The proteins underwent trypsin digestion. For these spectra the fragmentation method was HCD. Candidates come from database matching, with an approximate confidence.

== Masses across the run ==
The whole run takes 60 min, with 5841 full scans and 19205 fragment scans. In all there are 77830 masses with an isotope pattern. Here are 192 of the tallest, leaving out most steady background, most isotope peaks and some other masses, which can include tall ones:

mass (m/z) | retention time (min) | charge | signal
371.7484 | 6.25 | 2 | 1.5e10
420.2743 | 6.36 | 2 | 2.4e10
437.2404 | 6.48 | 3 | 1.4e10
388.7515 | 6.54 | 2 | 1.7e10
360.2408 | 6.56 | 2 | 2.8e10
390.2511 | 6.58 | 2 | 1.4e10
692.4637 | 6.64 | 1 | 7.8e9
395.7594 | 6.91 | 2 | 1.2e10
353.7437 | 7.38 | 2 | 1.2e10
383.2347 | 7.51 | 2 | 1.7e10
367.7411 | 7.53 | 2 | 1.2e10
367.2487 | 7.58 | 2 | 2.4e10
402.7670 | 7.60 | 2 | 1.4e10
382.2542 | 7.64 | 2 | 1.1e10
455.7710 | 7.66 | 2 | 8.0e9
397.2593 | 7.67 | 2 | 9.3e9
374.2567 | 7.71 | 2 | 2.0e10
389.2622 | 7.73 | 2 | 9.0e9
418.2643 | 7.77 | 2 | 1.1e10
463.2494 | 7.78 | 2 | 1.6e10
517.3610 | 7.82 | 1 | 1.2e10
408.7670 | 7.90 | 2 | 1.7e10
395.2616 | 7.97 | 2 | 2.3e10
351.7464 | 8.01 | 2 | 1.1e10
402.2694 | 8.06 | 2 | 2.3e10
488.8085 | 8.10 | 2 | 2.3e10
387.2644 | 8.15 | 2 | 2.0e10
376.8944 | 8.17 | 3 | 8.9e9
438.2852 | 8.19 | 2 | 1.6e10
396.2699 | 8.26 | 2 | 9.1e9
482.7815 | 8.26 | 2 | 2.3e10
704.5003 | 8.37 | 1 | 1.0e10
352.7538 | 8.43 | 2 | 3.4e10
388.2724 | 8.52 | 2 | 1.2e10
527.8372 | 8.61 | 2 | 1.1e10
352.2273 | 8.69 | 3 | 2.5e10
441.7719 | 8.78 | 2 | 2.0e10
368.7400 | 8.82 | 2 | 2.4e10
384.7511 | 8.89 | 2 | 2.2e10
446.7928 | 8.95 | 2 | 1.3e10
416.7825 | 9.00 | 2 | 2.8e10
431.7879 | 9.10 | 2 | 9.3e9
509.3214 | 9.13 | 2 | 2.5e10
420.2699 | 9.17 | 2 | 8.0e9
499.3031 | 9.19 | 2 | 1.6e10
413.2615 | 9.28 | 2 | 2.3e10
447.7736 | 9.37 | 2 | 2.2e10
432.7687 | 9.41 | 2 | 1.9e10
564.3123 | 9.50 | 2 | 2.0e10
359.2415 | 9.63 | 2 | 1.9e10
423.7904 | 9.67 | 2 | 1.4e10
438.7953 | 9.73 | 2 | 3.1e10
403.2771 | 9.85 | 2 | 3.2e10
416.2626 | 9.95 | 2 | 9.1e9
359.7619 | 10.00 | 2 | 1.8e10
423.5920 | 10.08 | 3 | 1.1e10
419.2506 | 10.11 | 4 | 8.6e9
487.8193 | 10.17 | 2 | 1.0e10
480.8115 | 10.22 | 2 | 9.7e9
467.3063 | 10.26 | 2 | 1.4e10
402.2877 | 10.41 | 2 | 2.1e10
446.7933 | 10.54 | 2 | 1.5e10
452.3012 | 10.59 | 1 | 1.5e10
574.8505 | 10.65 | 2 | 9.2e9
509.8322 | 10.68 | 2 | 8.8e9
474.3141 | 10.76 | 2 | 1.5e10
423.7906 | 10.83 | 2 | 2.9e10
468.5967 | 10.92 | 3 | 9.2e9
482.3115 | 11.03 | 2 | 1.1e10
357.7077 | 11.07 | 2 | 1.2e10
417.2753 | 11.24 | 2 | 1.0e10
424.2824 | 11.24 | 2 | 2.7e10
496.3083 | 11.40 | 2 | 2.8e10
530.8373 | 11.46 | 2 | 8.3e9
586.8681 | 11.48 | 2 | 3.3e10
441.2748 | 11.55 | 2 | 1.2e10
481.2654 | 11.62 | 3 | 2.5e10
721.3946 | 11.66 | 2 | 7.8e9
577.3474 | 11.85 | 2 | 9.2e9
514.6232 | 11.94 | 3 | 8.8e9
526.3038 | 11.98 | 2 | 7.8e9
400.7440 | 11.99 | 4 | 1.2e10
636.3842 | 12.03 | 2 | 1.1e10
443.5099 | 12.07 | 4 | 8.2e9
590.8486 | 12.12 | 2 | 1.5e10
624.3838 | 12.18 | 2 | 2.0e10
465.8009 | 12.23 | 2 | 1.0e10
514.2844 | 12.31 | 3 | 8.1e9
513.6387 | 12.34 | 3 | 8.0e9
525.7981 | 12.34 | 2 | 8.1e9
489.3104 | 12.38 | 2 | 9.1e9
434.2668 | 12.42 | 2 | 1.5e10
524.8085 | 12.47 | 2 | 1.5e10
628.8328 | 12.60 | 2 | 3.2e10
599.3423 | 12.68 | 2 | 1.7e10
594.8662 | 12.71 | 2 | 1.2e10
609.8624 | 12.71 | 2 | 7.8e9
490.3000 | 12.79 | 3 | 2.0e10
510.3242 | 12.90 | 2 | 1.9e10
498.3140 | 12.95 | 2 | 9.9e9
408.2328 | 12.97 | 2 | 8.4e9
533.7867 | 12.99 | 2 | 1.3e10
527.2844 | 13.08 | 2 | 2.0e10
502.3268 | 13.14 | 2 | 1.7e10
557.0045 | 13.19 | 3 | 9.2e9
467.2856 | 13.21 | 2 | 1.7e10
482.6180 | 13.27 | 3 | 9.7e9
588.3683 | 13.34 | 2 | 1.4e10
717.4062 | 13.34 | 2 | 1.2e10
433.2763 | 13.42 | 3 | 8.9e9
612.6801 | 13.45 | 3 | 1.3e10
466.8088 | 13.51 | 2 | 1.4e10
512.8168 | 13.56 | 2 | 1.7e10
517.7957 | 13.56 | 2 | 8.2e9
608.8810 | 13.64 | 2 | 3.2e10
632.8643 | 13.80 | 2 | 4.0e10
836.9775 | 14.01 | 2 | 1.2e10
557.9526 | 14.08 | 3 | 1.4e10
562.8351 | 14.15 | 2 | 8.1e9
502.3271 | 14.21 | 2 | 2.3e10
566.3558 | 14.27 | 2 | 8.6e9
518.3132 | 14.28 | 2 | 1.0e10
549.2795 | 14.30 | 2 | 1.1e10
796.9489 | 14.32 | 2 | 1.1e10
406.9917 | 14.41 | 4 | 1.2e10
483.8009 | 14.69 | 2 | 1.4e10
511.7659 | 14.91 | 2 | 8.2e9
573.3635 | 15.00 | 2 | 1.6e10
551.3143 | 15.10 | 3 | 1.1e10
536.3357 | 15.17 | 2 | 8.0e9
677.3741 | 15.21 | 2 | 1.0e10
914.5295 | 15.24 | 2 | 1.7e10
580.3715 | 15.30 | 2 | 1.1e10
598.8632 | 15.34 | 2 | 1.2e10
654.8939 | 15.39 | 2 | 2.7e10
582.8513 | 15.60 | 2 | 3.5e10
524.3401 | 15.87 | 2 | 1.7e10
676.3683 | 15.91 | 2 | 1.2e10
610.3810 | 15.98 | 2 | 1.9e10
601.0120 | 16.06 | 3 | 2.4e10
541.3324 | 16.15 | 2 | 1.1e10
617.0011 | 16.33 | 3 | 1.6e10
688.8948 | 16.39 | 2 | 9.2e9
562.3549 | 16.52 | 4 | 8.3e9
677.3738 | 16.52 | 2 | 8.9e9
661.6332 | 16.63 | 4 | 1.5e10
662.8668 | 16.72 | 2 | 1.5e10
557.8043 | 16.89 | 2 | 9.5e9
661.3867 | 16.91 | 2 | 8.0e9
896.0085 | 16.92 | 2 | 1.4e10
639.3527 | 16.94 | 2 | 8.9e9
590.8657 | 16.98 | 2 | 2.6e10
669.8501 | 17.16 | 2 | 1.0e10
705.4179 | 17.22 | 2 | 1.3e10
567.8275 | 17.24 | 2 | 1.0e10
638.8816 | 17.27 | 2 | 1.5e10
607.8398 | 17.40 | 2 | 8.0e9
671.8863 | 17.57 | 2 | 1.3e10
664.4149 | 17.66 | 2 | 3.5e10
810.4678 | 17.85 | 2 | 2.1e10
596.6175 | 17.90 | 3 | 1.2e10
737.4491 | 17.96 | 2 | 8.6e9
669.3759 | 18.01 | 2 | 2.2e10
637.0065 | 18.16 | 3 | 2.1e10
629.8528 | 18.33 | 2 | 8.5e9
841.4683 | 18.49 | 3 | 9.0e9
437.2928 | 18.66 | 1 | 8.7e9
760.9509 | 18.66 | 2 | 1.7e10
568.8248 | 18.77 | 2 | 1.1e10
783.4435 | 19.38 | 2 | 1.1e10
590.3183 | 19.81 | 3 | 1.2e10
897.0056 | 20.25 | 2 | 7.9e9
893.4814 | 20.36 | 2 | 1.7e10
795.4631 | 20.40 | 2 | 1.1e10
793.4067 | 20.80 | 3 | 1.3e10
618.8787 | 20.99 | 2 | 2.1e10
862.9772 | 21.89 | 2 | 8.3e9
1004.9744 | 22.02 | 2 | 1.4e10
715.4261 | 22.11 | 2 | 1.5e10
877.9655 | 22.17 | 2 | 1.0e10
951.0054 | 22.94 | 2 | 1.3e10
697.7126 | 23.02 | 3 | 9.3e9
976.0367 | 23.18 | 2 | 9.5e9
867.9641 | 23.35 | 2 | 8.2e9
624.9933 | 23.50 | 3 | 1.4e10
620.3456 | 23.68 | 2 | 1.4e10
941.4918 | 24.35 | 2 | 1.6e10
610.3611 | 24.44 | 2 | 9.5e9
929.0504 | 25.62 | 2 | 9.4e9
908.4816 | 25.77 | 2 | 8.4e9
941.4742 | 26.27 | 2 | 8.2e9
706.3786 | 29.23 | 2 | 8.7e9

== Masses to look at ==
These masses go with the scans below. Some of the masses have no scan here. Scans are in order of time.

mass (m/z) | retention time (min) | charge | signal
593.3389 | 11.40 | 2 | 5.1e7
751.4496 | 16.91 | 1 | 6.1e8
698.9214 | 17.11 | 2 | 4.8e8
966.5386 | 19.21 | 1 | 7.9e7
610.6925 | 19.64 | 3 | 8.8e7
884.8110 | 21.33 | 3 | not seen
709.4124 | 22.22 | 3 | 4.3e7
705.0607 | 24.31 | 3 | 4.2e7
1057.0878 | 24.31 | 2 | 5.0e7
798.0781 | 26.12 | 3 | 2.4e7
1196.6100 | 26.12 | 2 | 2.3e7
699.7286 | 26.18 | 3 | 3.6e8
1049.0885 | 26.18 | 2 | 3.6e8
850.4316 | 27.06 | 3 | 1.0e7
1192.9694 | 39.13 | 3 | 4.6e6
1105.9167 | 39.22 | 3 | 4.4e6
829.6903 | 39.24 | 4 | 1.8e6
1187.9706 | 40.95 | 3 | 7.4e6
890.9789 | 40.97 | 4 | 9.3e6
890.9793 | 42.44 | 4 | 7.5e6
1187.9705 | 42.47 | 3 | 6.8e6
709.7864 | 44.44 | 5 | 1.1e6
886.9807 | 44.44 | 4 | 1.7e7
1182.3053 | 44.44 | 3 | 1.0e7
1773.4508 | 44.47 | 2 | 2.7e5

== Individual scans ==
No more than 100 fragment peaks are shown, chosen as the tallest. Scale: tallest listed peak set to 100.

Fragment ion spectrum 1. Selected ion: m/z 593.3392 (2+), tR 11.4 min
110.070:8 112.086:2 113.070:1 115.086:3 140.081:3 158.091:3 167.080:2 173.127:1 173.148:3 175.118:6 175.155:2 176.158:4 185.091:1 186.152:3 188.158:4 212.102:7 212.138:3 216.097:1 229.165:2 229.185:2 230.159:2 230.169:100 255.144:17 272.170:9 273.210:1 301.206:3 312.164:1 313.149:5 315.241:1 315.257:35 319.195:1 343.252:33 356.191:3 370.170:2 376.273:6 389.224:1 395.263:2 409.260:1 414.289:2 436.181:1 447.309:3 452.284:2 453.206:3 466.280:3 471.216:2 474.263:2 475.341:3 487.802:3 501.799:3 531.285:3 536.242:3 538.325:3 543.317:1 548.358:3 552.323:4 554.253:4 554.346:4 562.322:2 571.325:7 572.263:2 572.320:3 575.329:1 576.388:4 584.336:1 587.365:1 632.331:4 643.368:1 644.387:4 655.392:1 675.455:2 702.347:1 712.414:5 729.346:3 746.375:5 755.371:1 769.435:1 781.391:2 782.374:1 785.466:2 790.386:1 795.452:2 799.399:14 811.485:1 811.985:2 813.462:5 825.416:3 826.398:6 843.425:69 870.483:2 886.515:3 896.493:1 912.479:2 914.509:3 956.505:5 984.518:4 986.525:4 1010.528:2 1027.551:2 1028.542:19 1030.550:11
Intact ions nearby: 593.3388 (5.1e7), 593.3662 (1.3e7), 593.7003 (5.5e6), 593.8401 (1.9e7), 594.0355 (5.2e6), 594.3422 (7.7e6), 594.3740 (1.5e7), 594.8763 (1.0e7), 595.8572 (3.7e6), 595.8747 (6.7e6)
Peptide: [+229.1629]-IPNTGTTPR (99%)
Marked peaks:
230.17  cleaved tag
843.43  y8
315.26  a1
343.25  b1
255.14  y2-NH3
272.17  y2
212.10  internal PN
826.40  y8-NH3
175.12  y1
813.46  b6
712.41  b5
746.38  y7
313.15  internal PNT
554.35  b3
632.33  y6
729.35  y7-NH3
356.19  y3-NH3
825.42  y8-H2O
158.09  y1-NH3
531.29  y5
914.51  b7
886.52  a7
785.47  a6
795.45  b6-H2O
572.26  internal PNTGTT
370.17  internal PNTG
474.26  y4
112.09  R-NH3 immonium
471.22  internal PNTGT
655.39  b4
896.49  b7-H2O
584.34  precursor-H2O 2+
216.10  internal NT

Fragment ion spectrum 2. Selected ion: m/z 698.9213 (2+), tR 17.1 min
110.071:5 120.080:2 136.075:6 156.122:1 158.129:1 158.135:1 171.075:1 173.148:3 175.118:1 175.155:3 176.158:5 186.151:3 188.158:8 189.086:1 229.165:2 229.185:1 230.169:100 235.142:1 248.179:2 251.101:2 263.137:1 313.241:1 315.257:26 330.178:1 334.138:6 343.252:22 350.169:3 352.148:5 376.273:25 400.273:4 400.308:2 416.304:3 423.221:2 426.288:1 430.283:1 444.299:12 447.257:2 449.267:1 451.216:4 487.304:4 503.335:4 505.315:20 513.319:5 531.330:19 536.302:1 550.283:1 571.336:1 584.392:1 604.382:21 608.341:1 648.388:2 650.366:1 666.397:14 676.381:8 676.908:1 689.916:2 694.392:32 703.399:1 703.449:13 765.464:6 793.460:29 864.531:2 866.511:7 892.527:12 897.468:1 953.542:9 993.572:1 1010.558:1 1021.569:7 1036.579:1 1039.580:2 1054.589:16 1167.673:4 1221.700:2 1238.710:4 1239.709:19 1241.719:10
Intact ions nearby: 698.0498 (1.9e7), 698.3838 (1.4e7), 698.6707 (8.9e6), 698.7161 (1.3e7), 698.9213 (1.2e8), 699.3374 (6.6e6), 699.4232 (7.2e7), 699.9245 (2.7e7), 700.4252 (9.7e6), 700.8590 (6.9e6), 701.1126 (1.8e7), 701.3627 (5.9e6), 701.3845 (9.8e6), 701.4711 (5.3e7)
Peptide: [+229.1629]-ITSYVVEK[+229.1629] (99%)
Marked peaks:
230.17  cleaved tag
694.39  b4
793.46  b5
315.26  a1
376.27  y1
343.25  b1
604.38  y3
505.32  y2
531.33  b3
1054.59  y7
666.40  a4
703.45  y4
444.30  b2
892.53  b6
953.54  y6
676.38  b4-H2O
866.51  y5
1021.57  b7
136.08  Y immonium
334.14  internal TSY-H2O
765.46  a5
352.15  internal TSY
513.32  b3-H2O
503.34  a3
487.30  y2-H2O
451.22  internal TSYV
416.30  a2
350.17  internal SYV
689.92  precursor-H2O 2+
864.53  a6
251.10  internal SY
993.57  a7
263.14  internal YV
189.09  internal TS
235.14  internal YV-CO
1036.58  y7-H2O
426.29  b2-H2O
171.08  internal TS-H2O

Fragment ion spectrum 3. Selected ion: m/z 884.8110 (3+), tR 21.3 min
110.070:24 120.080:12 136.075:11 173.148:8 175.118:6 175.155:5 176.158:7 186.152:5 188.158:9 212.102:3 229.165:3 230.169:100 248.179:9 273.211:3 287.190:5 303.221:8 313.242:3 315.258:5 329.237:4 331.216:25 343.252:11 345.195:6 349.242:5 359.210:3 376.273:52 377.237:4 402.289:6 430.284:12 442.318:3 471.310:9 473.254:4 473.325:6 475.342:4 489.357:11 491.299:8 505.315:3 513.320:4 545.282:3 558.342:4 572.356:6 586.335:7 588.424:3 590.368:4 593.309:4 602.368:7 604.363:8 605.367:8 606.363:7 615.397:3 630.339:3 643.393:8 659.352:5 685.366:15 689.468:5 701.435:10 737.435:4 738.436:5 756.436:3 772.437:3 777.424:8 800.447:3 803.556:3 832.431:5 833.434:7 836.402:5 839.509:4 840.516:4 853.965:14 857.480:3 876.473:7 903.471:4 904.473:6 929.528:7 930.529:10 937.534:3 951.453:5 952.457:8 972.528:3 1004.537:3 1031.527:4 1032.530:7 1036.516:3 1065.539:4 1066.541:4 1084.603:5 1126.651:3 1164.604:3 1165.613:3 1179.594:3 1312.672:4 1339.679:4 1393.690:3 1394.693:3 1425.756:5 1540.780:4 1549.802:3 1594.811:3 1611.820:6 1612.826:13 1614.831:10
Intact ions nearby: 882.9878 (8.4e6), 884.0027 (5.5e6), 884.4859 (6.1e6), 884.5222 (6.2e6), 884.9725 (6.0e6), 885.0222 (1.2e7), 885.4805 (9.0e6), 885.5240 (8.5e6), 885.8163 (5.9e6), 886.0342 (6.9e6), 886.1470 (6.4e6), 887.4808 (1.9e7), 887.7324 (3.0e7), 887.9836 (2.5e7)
Peptide: [+229.1629]-SGGNYQISYLENSAHLTIVK[+229.1629] (90%)
Marked peaks:
230.17  cleaved tag
376.27  y1
110.07  H immonium
136.08  Y immonium
606.36  y9 2+
689.47  y4
836.40  b6
475.34  y2
1312.67  b10
588.42  y3
800.45  y12-NH3 2+
545.28  b4
1036.52  b8

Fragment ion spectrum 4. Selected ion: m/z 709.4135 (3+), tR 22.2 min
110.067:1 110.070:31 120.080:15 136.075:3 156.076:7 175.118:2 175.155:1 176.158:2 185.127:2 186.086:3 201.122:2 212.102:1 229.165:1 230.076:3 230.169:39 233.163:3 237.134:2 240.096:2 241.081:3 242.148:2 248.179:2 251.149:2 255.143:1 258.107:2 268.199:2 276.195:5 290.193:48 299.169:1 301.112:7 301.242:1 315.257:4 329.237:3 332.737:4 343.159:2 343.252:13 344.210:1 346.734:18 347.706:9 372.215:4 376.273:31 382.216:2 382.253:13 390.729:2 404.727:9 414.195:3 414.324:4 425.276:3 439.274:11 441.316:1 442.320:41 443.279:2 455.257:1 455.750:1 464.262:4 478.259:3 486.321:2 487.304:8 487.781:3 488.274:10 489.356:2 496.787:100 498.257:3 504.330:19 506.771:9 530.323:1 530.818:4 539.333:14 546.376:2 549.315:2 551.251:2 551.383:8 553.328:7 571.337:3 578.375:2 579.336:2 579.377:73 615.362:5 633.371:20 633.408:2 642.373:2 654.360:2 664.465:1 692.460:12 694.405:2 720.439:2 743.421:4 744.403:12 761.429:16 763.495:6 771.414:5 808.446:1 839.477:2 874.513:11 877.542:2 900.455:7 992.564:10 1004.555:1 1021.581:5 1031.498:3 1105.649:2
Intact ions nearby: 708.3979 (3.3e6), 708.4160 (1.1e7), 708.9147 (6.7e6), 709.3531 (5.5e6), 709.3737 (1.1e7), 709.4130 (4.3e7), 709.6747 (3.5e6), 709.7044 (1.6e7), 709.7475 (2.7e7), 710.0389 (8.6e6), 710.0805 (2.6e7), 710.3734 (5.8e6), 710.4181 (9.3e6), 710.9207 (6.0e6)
Peptide: [+229.1629]-IVHIANDLFLQEQK[+229.1629] (99%)
Marked peaks:
496.79  b7 2+
579.38  b3
290.19  b3 2+
442.32  b2
230.17  cleaved tag
110.07  H immonium
376.27  y1
633.37  y3
504.33  y2
346.73  b4 2+
761.43  y4
120.08  F immonium
382.25  b5 2+
343.25  b1
692.46  b4
744.40  y4-NH3
439.27  b6 2+
874.51  y5
488.27  b7-NH3 2+
992.56  b7
551.38  a3
487.30  y2-NH3
553.33  b8 2+
301.11  internal AND
763.50  b5
1021.58  y6
615.36  y3-H2O
315.26  a1
743.42  y4-H2O
372.22  y4-H2O 2+
414.32  a2
186.09  internal AN
230.08  internal ND
487.78  b7-H2O 2+
414.20  internal IAND
1105.65  b8
240.10  internal QE-H2O
185.13  internal IA
242.15  internal LQ
258.11  internal QE
877.54  b6
486.32  y2-H2O
343.16  internal NDL
237.13  internal VH
251.15  internal HI
664.47  a4
299.17  internal IAN
1004.56  y6-NH3

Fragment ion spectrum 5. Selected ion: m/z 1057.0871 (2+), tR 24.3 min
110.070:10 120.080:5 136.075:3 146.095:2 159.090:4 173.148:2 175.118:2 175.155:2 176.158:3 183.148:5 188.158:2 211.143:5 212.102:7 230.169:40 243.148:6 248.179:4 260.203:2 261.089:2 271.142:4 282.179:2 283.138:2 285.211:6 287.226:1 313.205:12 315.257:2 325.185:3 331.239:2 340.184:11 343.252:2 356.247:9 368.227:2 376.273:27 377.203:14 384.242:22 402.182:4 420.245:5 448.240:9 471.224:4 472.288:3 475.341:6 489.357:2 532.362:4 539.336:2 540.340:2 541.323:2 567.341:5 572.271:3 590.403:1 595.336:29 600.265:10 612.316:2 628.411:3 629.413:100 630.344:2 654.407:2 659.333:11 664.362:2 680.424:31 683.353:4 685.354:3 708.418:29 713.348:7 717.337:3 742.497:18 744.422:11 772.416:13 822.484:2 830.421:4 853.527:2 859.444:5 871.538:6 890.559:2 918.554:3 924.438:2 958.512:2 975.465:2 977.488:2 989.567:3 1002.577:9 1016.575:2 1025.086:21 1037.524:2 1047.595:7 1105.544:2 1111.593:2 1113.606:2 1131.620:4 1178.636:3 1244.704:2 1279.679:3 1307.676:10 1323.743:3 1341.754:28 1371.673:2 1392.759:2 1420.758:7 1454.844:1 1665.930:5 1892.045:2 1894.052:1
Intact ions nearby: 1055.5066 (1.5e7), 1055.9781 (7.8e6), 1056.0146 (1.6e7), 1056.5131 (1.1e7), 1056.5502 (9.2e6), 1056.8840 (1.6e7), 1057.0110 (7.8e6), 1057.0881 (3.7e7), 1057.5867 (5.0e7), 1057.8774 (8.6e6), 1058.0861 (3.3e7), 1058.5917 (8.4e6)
Peptide: [+229.1629]-M[+15.9949]APNIPLEMELPGVK[+229.1629] (99%)
Marked peaks:
629.41  y4
230.17  cleaved tag
595.34  b4-CH4SO
708.42  b5-CH4SO
1341.75  y10
376.27  y1
384.24  b2-CH4SO
1025.09  precursor-CH4SO 2+
742.50  y5
377.20  b1
772.42  b5
340.18  internal PLE
659.33  b4
744.42  a5
1307.68  b10-CH4SO
600.27  internal PLEME
448.24  b2
1002.58  y7
713.35  internal PLEMEL
1047.60  b8-CH4SO
1420.76  b11-CH4SO
475.34  y2
871.54  y6
420.25  a2
1665.93  y13
1131.62  y8
532.36  y3
471.22  internal PLEM
325.19  internal PNI
918.55  b7-CH4SO
1178.64  b9-CH4SO
1323.74  y10-H2O
1371.67  b10
1244.70  y9
1111.59  b8
283.14  internal APN
853.53  y6-H2O
664.36  internal PNIPLE
1113.61  y8-H2O
1454.84  y11

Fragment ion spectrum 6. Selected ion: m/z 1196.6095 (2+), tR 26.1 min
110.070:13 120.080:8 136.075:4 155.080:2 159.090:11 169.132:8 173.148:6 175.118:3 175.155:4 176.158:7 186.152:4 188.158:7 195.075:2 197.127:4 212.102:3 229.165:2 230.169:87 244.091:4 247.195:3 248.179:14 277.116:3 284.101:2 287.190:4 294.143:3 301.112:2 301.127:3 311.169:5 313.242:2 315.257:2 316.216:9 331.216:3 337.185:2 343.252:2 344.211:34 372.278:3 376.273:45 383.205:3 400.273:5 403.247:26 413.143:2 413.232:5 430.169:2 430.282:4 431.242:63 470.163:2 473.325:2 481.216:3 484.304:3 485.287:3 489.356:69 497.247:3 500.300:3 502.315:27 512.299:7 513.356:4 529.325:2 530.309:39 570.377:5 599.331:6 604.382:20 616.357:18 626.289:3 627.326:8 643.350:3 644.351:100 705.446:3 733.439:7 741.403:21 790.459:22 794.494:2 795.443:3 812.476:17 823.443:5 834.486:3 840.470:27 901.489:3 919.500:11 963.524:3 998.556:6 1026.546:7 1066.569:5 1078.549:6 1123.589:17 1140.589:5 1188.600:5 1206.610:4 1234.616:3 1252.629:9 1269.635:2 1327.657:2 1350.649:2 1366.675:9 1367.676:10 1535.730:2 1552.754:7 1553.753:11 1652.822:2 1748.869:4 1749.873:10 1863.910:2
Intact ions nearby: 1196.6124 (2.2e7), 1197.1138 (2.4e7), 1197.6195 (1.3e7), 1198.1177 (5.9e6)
Peptide: [+229.1629]-NSVNPVWNEGFEWDLK[+229.1629] (99%)
Marked peaks:
644.35  b4
230.17  cleaved tag
489.36  y2
431.24  b2
376.27  y1
530.31  b3
344.21  b1
502.32  a3
840.47  b6
403.25  a2
790.46  y4
741.40  b5
604.38  y3
616.36  a4
1123.59  y7
812.48  a6
919.50  y5
159.09  W immonium
1553.75  y10 isotope
1367.68  y9 isotope
316.22  a1
1252.63  y8
1366.68  y9
169.13  internal PV-CO
627.33  b4-NH3
120.08  F immonium
1552.75  y10
512.30  b3-H2O
1026.55  b7
998.56  a7
311.17  internal VNP
1066.57  y6
823.44  b6-NH3
1140.59  b8
413.23  b2-H2O
1748.87  y12
244.09  internal NE
197.13  internal PV
277.12  internal FE
497.25  internal NPVW
1234.62  y8-H2O
212.10  internal NP
301.13  internal WN
901.49  y5-H2O
383.21  internal PVW
626.29  internal PVWNE
430.17  internal WNE
1269.64  b9
1535.73  y10-NH3
301.11  internal NEG

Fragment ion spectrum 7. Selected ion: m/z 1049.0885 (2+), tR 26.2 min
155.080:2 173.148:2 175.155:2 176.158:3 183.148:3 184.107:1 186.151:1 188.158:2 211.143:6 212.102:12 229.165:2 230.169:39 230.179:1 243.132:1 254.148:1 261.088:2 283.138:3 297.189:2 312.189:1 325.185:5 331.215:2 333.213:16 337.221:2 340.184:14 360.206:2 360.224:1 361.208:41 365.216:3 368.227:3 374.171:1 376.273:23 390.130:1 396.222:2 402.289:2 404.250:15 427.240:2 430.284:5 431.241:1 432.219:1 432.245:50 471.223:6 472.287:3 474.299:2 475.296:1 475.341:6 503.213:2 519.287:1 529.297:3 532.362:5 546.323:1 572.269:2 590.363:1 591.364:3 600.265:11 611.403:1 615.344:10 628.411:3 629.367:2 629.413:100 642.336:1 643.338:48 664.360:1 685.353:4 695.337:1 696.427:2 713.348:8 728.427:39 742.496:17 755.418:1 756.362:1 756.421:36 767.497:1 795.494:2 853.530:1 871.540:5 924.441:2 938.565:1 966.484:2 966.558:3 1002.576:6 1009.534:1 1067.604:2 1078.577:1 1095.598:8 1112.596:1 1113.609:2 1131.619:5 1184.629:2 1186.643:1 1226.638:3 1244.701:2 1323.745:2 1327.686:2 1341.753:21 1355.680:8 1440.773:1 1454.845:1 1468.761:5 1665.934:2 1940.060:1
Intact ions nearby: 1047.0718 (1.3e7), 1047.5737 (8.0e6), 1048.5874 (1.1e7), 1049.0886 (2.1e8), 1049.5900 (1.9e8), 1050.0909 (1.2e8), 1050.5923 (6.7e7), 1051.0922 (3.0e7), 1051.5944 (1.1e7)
Against scan 5, the neutral mass is about 16.00 Da lighter. The peaks in common include scan 5's y5, y6, y7, y8, y9, y10, y11 and y13. Moved by the same mass: that scan's b1 to 361.21, b2 to 432.25, b4 to 643.34, b5 to 756.42, b8 to 1095.60.
Peptide: [+229.1629]-MAPNIPLEMELPGVK[+229.1629] (99%)
Marked peaks:
629.41  y4
432.25  b2
643.34  b4
361.21  b1
230.17  cleaved tag
728.43  a5
756.42  b5
376.27  y1
1341.75  y10
742.50  y5
333.21  a1
404.25  a2
340.18  internal PLE
212.10  internal PN
600.27  internal PLEME
615.34  a4
1355.68  b10
713.35  internal PLEMEL
1095.60  b8
1002.58  y7
211.14  internal IP
471.22  internal PLEM
475.34  y2
532.36  y3
871.54  y6
1468.76  b11
1131.62  y8
325.19  internal PNI
966.56  b7
183.15  internal IP-CO
1226.64  b9
283.14  internal APN
529.30  b3
1665.93  y13
1067.60  a8
1113.61  y8-H2O
503.21  internal LEME
1327.69  a10
261.09  internal EM
1244.70  y9
155.08  internal PG
1323.75  y10-H2O
396.22  internal APNI
243.13  internal LE
938.57  a7
390.13  internal EME
664.36  internal PNIPLE
853.53  y6-H2O
184.11  internal PN-CO
611.40  y4-H2O
1454.85  y11
1440.77  a11
1078.58  b8-NH3
374.17  internal LEM
254.15  internal PGV

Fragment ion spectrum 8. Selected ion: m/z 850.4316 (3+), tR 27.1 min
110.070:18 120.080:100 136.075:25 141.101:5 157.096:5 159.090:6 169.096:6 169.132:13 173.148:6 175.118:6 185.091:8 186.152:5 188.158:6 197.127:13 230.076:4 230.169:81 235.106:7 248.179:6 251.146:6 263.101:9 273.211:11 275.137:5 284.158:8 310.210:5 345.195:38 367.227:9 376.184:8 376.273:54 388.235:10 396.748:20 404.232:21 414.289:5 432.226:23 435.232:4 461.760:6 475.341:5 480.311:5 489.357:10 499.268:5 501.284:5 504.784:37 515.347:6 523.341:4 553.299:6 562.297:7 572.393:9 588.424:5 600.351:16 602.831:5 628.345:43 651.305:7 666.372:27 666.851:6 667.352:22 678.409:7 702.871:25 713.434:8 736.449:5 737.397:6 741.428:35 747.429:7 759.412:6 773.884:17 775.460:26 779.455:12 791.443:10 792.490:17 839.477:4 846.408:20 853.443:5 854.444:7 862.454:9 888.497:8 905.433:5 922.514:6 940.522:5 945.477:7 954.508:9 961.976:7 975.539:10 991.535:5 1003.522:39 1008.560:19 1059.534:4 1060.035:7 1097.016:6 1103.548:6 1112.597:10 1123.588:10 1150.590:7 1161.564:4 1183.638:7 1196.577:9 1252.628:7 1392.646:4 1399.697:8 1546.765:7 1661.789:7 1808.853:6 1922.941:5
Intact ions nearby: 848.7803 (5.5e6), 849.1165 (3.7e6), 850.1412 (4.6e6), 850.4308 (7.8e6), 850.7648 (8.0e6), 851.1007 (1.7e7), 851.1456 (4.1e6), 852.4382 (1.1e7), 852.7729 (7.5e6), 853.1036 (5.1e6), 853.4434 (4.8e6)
Peptide: [+229.1629]-DSPVLFDFFEDSEPYRK[+229.1629] (99%)
Marked peaks:
120.08  F immonium
230.17  cleaved tag
376.27  y1
628.35  b4
1003.52  b7
345.20  b1
504.78  y6 2+
741.43  b5
775.46  y4-NH3
136.08  Y immonium
432.23  b2
404.23  a2
396.75  y4 2+
1008.56  y6
792.49  y4
773.88  y10 2+
600.35  a4
169.13  internal PV-CO
197.13  internal PV
1123.59  y7
388.24  y4-NH3 2+
263.10  internal FD
185.09  internal SP
284.16  internal SPV
888.50  b6
376.18  internal LFD
1399.70  y9
713.43  a5
1060.04  y15 2+ isotope
1252.63  y8
1546.77  y10
235.11  internal FD-CO
678.41  y3-NH3
1150.59  b8
562.30  y7 2+
1661.79  y11
1808.85  y12
515.35  y2-NH3
157.10  internal SP-CO
310.21  internal PVL
991.54  y6-NH3
501.28  a3
1059.53  y15 2+

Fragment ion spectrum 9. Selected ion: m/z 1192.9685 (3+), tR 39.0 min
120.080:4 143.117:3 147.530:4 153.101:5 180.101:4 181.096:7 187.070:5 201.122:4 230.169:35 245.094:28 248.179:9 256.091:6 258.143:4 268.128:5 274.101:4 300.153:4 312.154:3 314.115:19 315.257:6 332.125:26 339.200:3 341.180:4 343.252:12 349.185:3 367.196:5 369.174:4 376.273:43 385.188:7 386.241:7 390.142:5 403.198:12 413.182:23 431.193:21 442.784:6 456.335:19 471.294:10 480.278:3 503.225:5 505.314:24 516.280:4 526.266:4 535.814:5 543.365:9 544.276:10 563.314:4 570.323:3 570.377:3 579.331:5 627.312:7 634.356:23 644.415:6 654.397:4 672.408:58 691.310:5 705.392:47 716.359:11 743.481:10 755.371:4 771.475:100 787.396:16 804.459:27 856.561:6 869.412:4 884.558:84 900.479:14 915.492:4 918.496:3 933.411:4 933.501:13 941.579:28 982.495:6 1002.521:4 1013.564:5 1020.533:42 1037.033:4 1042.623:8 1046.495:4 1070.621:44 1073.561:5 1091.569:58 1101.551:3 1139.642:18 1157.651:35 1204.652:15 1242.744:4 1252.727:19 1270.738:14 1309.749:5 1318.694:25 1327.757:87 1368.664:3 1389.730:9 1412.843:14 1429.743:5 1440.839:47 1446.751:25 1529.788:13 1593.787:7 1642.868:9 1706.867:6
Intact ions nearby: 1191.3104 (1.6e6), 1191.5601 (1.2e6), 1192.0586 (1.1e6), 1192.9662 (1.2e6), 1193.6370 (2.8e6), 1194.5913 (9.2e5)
Peptide: [+229.1629]-LISEVIGESLGIPM[+15.9949]SVLM[+15.9949]GANIASEVAEEK[+229.1629] (99%)
Marked peaks:
771.48  b5
1327.76  b11
884.56  b6
672.41  b4
1091.57  y8
705.39  y4
1440.84  b12
1070.62  b8
376.27  y1
1020.53  y7
1157.65  b9
230.17  cleaved tag
941.58  b7
245.09  internal PM[+15.9949]
804.46  y5
332.13  internal PM[+15.9949]S
1446.75  y12
1318.69  y10
505.31  y2
634.36  y3
431.19  internal PM[+15.9949]SV
1252.73  b10-H2O
314.12  internal PM[+15.9949]S-H2O
456.34  b2
1139.64  b9-H2O
1204.65  y9
1412.84  a12
1270.74  b10
1529.79  y13-CH4SO
933.50  y6
343.25  b1
743.48  a5
544.28  internal PM[+15.9949]SVL
1389.73  y11
543.37  b3
1642.87  y14-CH4SO
1042.62  a8
1593.79  y13
1706.87  y14
256.09  internal GES-H2O
856.56  a6
644.42  a4
315.26  a1
187.07  internal GE
1309.75  b11-H2O
1073.56  y8-H2O
390.14  internal M[+15.9949]GAN
691.31  internal PM[+15.9949]SVLM[+15.9949]
300.15  internal IGE
654.40  b4-H2O
915.49  y6-H2O
274.10  internal GES
1002.52  y7-H2O
1242.74  a10
258.14  internal SLG
201.12  internal IS

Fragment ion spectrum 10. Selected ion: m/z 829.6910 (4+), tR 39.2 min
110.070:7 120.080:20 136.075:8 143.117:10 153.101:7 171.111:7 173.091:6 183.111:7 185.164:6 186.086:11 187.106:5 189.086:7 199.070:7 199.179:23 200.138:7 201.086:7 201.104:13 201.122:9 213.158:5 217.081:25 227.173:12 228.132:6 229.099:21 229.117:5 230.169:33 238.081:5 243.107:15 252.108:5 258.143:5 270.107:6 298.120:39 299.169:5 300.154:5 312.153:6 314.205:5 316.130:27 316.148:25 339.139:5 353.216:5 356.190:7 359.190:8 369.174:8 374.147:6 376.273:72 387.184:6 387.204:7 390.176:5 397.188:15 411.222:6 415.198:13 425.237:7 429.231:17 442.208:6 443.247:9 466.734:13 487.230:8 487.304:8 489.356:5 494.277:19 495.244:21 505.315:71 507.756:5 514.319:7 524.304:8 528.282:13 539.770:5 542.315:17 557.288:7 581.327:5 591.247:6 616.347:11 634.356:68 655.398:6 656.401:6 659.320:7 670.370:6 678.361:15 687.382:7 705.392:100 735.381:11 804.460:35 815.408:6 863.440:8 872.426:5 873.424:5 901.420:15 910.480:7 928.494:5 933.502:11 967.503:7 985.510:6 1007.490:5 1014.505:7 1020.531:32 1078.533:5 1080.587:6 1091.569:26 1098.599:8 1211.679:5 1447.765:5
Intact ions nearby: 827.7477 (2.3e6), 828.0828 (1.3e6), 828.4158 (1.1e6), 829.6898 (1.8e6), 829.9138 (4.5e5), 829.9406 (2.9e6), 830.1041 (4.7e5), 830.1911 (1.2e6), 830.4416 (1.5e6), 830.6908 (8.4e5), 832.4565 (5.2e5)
Against scan 9, the neutral mass is about 261.15 Da lighter. Recurring here: scan 9's y1, y2, y3, y4, y5, y6, y7 and y8.
Peptide: LISEVIGESLGIPMSVLMGANIASEVAEEK[+229.1629] (98%)
Marked peaks:
705.39  y4
376.27  y1
505.32  y2
634.36  y3
298.12  internal PMS-H2O
804.46  y5
230.17  cleaved tag
1020.53  y7
316.13  internal PMS
1091.57  y8
217.08  internal SE
316.15  internal SEV
199.18  a2
229.10  internal PM
429.23  internal ISEV
542.32  b5
243.11  internal GAN
528.28  internal PMSVL
415.20  internal PMSV
201.10  internal PM-CO
227.17  b2
186.09  internal AN
616.35  y3-H2O
933.50  y6
143.12  internal IG-CO
201.12  internal IS
443.25  b4
487.30  y2-H2O
524.30  b5-H2O
1098.60  b11
199.07  internal SE-H2O
200.14  internal NI-CO
514.32  a5
189.09  internal SE-CO
687.38  y4-H2O
201.09  internal AE
183.11  internal IS-H2O
659.32  internal PMSVLM
425.24  b4-H2O
171.11  internal IG
356.19  internal GANI
910.48  b9-H2O
387.18  internal IGES
655.40  b6
185.16  internal VI-CO
228.13  internal NI
374.15  internal MGAN
1080.59  b11-H2O
173.09  internal AE-CO
300.15  internal IGE
213.16  internal VI
299.17  internal ANI
314.21  b3
229.12  internal EV
1211.68  b12
187.11  internal SV
928.49  b9
258.14  internal SLG

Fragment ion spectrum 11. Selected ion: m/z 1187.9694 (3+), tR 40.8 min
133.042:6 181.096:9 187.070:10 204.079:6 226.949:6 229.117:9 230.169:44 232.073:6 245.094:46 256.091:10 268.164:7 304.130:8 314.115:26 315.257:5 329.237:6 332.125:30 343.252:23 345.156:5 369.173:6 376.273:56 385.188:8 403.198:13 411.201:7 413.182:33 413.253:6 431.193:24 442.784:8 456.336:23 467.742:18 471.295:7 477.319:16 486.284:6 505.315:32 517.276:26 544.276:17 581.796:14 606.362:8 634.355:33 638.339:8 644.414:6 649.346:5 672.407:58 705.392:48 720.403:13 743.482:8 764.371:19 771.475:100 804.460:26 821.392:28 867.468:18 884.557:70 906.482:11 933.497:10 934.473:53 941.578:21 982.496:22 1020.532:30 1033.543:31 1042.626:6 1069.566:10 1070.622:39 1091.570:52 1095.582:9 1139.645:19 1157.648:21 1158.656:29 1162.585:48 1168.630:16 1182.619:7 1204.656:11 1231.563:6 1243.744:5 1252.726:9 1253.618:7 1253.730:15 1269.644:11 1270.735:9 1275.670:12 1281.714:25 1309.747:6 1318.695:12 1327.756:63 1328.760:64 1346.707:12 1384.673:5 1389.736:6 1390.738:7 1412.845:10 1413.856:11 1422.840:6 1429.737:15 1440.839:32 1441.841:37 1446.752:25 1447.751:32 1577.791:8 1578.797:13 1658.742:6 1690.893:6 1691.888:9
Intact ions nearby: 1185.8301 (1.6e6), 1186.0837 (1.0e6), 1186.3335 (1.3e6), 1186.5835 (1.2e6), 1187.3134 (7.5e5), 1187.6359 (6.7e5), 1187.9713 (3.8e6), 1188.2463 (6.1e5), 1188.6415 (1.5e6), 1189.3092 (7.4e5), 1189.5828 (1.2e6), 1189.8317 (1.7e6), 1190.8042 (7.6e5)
Peptide: [+229.1629]-LISEVIGESLGIPM[+15.9949]SVLMGANIASEVAEEK[+229.1629] with an M+1 precursor (70%); or [+229.1629]-LISEVIGESLGIP[+15.9949]MSVLMGANIASEVAEEK[+229.1629] with an M+1 precursor (25%)
Marked peaks (best match):
771.48  b5
884.56  b6
1328.76  b11 isotope
1327.76  b11
672.41  b4
376.27  y1
1091.57  y8
705.39  y4
245.09  internal PM[+15.9949]
230.17  cleaved tag
1070.62  b8
1441.84  b12 isotope
634.36  y3
1440.84  b12
1447.75  y12 isotope
505.32  y2
332.13  internal PM[+15.9949]S
1020.53  y7
1158.66  b9 isotope
314.12  internal PM[+15.9949]S-H2O
804.46  y5
1446.75  y12
431.19  internal PM[+15.9949]SV
456.34  b2
343.25  b1
941.58  b7
1157.65  b9
1139.65  b9-H2O
544.28  internal PM[+15.9949]SVL
1253.73  b10-H2O isotope
1429.74  y12-NH3
1578.80  y13 isotope
1318.70  y10
1413.86  a12 isotope
1204.66  y9
187.07  internal GE
1412.85  a12
933.50  y6
1252.73  b10-H2O
229.12  internal EV
1270.74  b10
743.48  a5
1577.79  y13
268.16  internal GIP
1390.74  y11 isotope
1389.74  y11
1042.63  a8
644.41  a4
1309.75  b11-H2O
1422.84  b12-H2O
315.26  a1

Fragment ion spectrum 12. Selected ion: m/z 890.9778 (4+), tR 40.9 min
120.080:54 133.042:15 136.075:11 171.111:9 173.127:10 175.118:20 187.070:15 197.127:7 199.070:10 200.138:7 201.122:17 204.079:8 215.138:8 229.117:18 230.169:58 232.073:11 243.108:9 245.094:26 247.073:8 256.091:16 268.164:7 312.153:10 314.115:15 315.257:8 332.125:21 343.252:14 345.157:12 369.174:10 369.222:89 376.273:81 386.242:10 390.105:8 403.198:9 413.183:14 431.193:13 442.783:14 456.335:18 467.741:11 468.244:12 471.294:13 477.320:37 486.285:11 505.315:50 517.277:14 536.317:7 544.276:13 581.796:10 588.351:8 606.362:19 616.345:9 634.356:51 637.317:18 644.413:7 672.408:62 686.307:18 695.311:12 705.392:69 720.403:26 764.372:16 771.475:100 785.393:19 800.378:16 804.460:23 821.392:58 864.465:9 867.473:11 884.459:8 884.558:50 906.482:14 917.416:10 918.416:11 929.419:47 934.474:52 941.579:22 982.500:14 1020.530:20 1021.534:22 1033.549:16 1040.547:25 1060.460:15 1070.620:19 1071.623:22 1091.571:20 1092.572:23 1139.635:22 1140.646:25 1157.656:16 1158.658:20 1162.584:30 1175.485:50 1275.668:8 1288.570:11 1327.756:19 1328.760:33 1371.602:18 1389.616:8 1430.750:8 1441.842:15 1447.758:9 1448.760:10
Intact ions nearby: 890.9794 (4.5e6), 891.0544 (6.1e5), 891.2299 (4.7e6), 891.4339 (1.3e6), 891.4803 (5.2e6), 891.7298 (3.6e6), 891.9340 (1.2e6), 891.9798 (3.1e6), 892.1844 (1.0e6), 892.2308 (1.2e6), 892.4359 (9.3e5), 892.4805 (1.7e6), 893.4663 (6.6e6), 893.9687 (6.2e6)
Against scan 9, the neutral mass is about 16.00 Da lighter. Recurring here: scan 9's b11, y1, y2, y3, y4, y5, y7 and y8.
Peptide: [+229.1629]-LISEVIGESLGIPM[+15.9949]SVLMGANIASEVAEEK[+229.1629] (50%); or [+229.1629]-LISEVIGESLGIPMSVLM[+15.9949]GANIASEVAEEK[+229.1629] (45%)
Marked peaks (best match):
771.48  b5
376.27  y1
705.39  y4
672.41  b4
230.17  cleaved tag
634.36  y3
884.56  b6
505.32  y2
1140.65  b9-H2O isotope
804.46  y5
1092.57  y8 isotope
1021.53  y7 isotope
1071.62  b8 isotope
1139.64  b9-H2O
941.58  b7
332.13  internal PM[+15.9949]S
1158.66  b9 isotope
1091.57  y8
1020.53  y7
1327.76  b11
1070.62  b8
456.34  b2
1157.66  b9
314.12  internal PM[+15.9949]S-H2O
343.25  b1
431.19  internal PM[+15.9949]SV
544.28  internal PM[+15.9949]SVL
243.11  internal GAN
616.35  y3-H2O
315.26  a1
268.16  internal GIP
644.41  a4

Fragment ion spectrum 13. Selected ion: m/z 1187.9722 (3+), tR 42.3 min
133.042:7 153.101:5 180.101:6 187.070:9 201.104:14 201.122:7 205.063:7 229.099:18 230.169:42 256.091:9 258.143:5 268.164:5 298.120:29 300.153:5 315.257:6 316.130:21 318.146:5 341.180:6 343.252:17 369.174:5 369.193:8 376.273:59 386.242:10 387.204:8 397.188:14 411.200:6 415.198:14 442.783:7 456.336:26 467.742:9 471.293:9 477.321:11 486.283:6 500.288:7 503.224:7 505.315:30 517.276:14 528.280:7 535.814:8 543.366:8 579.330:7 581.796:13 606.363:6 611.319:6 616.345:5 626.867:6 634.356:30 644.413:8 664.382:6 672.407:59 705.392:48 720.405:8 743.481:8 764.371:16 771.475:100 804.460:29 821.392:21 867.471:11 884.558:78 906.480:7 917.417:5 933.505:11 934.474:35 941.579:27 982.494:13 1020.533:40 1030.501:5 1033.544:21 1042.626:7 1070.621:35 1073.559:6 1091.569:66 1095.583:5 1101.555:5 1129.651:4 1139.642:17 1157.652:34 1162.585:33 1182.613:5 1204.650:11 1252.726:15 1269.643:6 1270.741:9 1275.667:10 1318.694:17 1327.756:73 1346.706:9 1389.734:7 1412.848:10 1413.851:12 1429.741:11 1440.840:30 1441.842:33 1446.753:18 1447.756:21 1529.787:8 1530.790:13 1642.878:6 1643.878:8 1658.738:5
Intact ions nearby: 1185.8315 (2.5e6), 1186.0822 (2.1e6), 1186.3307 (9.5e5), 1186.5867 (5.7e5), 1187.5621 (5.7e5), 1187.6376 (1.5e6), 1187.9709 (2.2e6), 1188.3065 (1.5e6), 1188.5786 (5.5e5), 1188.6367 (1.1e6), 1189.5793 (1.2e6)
Peptide: [+229.1629]-LISEVIGESLGIPMSVLM[+15.9949]GANIASEVAEEK[+229.1629] with an M+1 precursor (40%); or [+229.1629]-LISEVIGESLGIPM[+15.9949]SVLMGANIASEVAEEK[+229.1629] with an M+1 precursor (40%); or [+229.1629]-LISEVIGESLGIP[+15.9949]MSVLMGANIASEVAEEK[+229.1629] with an M+1 precursor (15%)
Marked peaks (best match):
771.48  b5
884.56  b6
1327.76  b11
1091.57  y8
376.27  y1
672.41  b4
705.39  y4
230.17  cleaved tag
1020.53  y7
1070.62  b8
1157.65  b9
1441.84  b12 isotope
634.36  y3
505.32  y2
1440.84  b12
804.46  y5
298.12  internal PMS-H2O
941.58  b7
456.34  b2
1447.76  y12 isotope
316.13  internal PMS
229.10  internal PM
1446.75  y12
343.25  b1
1139.64  b9-H2O
1318.69  y10
1252.73  b10-H2O
201.10  internal PM-CO
415.20  internal PMSV
1530.79  y13-CH4SO isotope
1413.85  a12 isotope
933.51  y6
1204.65  y9
1412.85  a12
1270.74  b10
187.07  internal GE
644.41  a4
743.48  a5
543.37  b3
1529.79  y13-CH4SO
1643.88  y14-CH4SO isotope
1389.73  y11
1042.63  a8
205.06  internal M[+15.9949]G
201.12  internal IS
528.28  internal PMSVL
315.26  a1
1073.56  y8-H2O
1642.88  y14-CH4SO
300.15  internal IGE
258.14  internal SLG
318.15  internal MSV
616.35  y3-H2O
268.16  internal GIP
1129.65  a9

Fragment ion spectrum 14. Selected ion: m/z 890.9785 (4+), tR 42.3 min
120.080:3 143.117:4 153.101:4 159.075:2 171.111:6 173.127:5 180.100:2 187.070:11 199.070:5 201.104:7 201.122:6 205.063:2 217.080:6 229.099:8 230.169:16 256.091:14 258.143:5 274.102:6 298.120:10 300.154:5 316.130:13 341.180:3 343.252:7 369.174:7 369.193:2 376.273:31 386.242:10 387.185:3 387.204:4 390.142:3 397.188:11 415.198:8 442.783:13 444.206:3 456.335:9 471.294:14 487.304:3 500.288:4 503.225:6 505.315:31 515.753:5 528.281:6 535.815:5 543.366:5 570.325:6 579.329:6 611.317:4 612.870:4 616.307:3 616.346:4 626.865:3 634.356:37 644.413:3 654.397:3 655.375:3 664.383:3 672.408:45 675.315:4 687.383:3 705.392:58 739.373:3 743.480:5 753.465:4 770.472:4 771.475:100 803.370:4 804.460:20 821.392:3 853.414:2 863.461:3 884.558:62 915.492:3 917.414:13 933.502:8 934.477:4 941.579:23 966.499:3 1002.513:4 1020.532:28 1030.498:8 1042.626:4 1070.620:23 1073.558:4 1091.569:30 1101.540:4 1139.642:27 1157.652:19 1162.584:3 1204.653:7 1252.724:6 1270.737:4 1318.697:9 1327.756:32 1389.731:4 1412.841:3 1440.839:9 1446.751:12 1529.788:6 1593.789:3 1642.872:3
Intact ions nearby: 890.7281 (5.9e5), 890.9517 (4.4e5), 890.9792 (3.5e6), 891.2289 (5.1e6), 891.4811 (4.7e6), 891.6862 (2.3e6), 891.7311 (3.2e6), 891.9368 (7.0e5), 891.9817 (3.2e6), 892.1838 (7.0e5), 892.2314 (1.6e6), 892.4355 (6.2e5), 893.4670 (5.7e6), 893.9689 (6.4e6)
Against scan 9, the neutral mass is about 16.00 Da lighter. The peaks in common include scan 9's y6, y7, y8, y9, y10, y11, y12 and y13.
Peptide: [+229.1629]-LISEVIGESLGIPMSVLM[+15.9949]GANIASEVAEEK[+229.1629] (75%); or [+229.1629]-LISEVIGESLGIPM[+15.9949]SVLMGANIASEVAEEK[+229.1629] (25%)
Marked peaks (best match):
771.48  b5
884.56  b6
705.39  y4
672.41  b4
634.36  y3
1327.76  b11
505.32  y2
376.27  y1
1091.57  y8
1020.53  y7
1139.64  b9-H2O
941.58  b7
1070.62  b8
804.46  y5
1157.65  b9
230.17  cleaved tag
256.09  internal GES-H2O
316.13  internal PMS
1446.75  y12
187.07  internal GE
298.12  internal PMS-H2O
1318.70  y10
1440.84  b12
456.34  b2
415.20  internal PMSV
229.10  internal PM
933.50  y6
1204.65  y9
201.10  internal PM-CO
343.25  b1
274.10  internal GES
528.28  internal PMSVL
217.08  internal SE
201.12  internal IS
171.11  internal IG
1252.72  b10-H2O
1529.79  y13-CH4SO
173.13  internal IS-CO
258.14  internal SLG
743.48  a5
300.15  internal IGE
543.37  b3
199.07  internal SE-H2O
616.35  y3-H2O
143.12  internal IG-CO
1002.51  y7-H2O
675.32  internal PMSVLM[+15.9949]
1270.74  b10
1389.73  y11
1042.63  a8
753.47  b5-H2O
1073.56  y8-H2O
387.19  internal IGES
644.41  a4
1642.87  y14-CH4SO
390.14  internal M[+15.9949]GAN
687.38  y4-H2O
1593.79  y13
654.40  b4-H2O
487.30  y2-H2O
1412.84  a12
915.49  y6-H2O
159.08  internal AS
205.06  internal M[+15.9949]G

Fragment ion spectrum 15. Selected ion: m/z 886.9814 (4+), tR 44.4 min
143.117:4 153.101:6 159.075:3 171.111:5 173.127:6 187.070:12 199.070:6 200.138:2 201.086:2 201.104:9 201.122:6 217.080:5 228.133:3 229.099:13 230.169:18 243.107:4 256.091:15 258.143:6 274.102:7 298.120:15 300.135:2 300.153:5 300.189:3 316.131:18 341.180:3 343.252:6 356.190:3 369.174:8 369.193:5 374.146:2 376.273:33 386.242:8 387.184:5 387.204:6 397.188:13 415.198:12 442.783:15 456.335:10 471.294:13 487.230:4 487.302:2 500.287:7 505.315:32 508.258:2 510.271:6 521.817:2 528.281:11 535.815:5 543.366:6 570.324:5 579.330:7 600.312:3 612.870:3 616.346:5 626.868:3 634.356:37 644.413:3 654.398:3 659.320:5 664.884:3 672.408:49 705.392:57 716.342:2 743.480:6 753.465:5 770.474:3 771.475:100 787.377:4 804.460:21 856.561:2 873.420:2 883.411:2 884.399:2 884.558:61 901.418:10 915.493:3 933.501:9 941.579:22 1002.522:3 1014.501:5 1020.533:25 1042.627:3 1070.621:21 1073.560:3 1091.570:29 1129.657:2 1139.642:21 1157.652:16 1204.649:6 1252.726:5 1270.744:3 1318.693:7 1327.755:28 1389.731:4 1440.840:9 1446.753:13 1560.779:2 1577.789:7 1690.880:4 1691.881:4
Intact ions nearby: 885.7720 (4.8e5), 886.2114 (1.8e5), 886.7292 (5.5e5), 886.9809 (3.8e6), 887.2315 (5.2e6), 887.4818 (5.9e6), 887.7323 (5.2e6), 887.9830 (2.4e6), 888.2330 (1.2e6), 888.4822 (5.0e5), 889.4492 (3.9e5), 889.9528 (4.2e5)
Compared with scan 10, the neutral mass is about 229.16 Da heavier. The peaks in common include scan 10's y1, y2, y3, y4, y5, y6, y7 and y8. Moved by the same mass: that scan's b2 to 456.34, b3 to 543.37, b4 to 672.41, b5 to 771.48, b6 to 884.56.
Peptide: [+229.1629]-LISEVIGESLGIPMSVLMGANIASEVAEEK[+229.1629] (99%)
Marked peaks:
771.48  b5
884.56  b6
705.39  y4
672.41  b4
634.36  y3
376.27  y1
505.32  y2
1091.57  y8
1327.76  b11
1020.53  y7
941.58  b7
1139.64  b9-H2O
804.46  y5
1070.62  b8
230.17  cleaved tag
316.13  internal PMS
1157.65  b9
256.09  internal GES-H2O
298.12  internal PMS-H2O
1446.75  y12
229.10  internal PM
187.07  internal GE
415.20  internal PMSV
528.28  internal PMSVL
456.34  b2
933.50  y6
201.10  internal PM-CO
1440.84  b12
274.10  internal GES
1318.69  y10
1577.79  y13
743.48  a5
173.13  internal IS-CO
258.14  internal SLG
1204.65  y9
201.12  internal IS
543.37  b3
343.25  b1
199.07  internal SE-H2O
659.32  internal PMSVLM
217.08  internal SE
171.11  internal IG
300.15  internal IGE
753.47  b5-H2O
616.35  y3-H2O
1252.73  b10-H2O
387.18  internal IGES
1691.88  y14 isotope
1389.73  y11
143.12  internal IG-CO
1690.88  y14
243.11  internal GAN
644.41  a4
1042.63  a8
159.08  internal AS
654.40  b4-H2O
228.13  internal NI
915.49  y6-H2O
1073.56  y8-H2O
300.19  internal SVL
1270.74  b10
1002.52  y7-H2O
356.19  internal GANI
1129.66  a9
201.09  internal AE
487.30  y2-H2O
856.56  a6
200.14  internal NI-CO
1560.78  y13-NH3
374.15  internal MGAN

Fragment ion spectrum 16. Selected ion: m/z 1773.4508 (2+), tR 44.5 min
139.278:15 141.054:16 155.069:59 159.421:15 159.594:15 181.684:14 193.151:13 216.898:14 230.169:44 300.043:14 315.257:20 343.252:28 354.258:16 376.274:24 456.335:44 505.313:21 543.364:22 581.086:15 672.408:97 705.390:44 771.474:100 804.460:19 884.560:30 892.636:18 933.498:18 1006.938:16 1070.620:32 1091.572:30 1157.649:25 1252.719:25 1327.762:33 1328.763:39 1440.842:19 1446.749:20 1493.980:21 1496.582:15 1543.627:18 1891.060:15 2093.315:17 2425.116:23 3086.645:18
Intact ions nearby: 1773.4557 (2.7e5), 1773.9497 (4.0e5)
Peptide: [+229.1629]-LISEVIGESLGIPMSVLMGANIASEVAEEK[+229.1629] with an M+1 precursor (99%)
Marked peaks:
771.47  b5
672.41  b4
456.34  b2
705.39  y4
230.17  cleaved tag
1328.76  b11 isotope
1327.76  b11
1070.62  b8
884.56  b6
1091.57  y8
343.25  b1
1157.65  b9
1252.72  b10-H2O
376.27  y1
543.36  b3
505.31  y2
1446.75  y12
315.26  a1
1440.84  b12
804.46  y5
933.50  y6

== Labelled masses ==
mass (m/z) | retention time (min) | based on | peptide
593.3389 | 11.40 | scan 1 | [+229.1629]-IPNTGTTPR
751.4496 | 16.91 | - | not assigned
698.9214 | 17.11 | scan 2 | [+229.1629]-ITSYVVEK[+229.1629]
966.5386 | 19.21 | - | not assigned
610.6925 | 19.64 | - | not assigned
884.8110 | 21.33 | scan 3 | [+229.1629]-SGGNYQISYLENSAHLTIVK[+229.1629]
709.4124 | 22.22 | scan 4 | [+229.1629]-IVHIANDLFLQEQK[+229.1629]
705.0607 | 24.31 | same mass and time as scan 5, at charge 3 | [+229.1629]-M[+15.9949]APNIPLEMELPGVK[+229.1629]
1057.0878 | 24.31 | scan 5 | [+229.1629]-M[+15.9949]APNIPLEMELPGVK[+229.1629]
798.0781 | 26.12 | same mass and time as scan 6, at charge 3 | [+229.1629]-NSVNPVWNEGFEWDLK[+229.1629]
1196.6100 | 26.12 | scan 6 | [+229.1629]-NSVNPVWNEGFEWDLK[+229.1629]
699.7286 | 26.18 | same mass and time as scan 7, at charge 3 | [+229.1629]-MAPNIPLEMELPGVK[+229.1629]
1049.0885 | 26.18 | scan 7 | [+229.1629]-MAPNIPLEMELPGVK[+229.1629]
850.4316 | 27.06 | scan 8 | [+229.1629]-DSPVLFDFFEDSEPYRK[+229.1629]
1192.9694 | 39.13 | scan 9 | [+229.1629]-LISEVIGESLGIPM[+15.9949]SVLM[+15.9949]GANIASEVAEEK[+229.1629]
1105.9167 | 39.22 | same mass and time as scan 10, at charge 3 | LISEVIGESLGIPMSVLMGANIASEVAEEK[+229.1629]
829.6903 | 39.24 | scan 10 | LISEVIGESLGIPMSVLMGANIASEVAEEK[+229.1629]
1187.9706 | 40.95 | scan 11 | [+229.1629]-LISEVIGESLGIPM[+15.9949]SVLMGANIASEVAEEK[+229.1629] with an M+1 precursor (site uncertain)
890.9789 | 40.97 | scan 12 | [+229.1629]-LISEVIGESLGIPM[+15.9949]SVLMGANIASEVAEEK[+229.1629] (site uncertain)
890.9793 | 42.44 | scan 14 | [+229.1629]-LISEVIGESLGIPMSVLM[+15.9949]GANIASEVAEEK[+229.1629] (site uncertain)
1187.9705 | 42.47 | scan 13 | [+229.1629]-LISEVIGESLGIPMSVLM[+15.9949]GANIASEVAEEK[+229.1629] with an M+1 precursor (site uncertain)
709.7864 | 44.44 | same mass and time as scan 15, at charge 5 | [+229.1629]-LISEVIGESLGIPMSVLMGANIASEVAEEK[+229.1629]
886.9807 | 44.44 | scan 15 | [+229.1629]-LISEVIGESLGIPMSVLMGANIASEVAEEK[+229.1629]
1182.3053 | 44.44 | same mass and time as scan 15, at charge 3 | [+229.1629]-LISEVIGESLGIPMSVLMGANIASEVAEEK[+229.1629]
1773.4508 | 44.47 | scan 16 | [+229.1629]-LISEVIGESLGIPMSVLMGANIASEVAEEK[+229.1629] with an M+1 precursor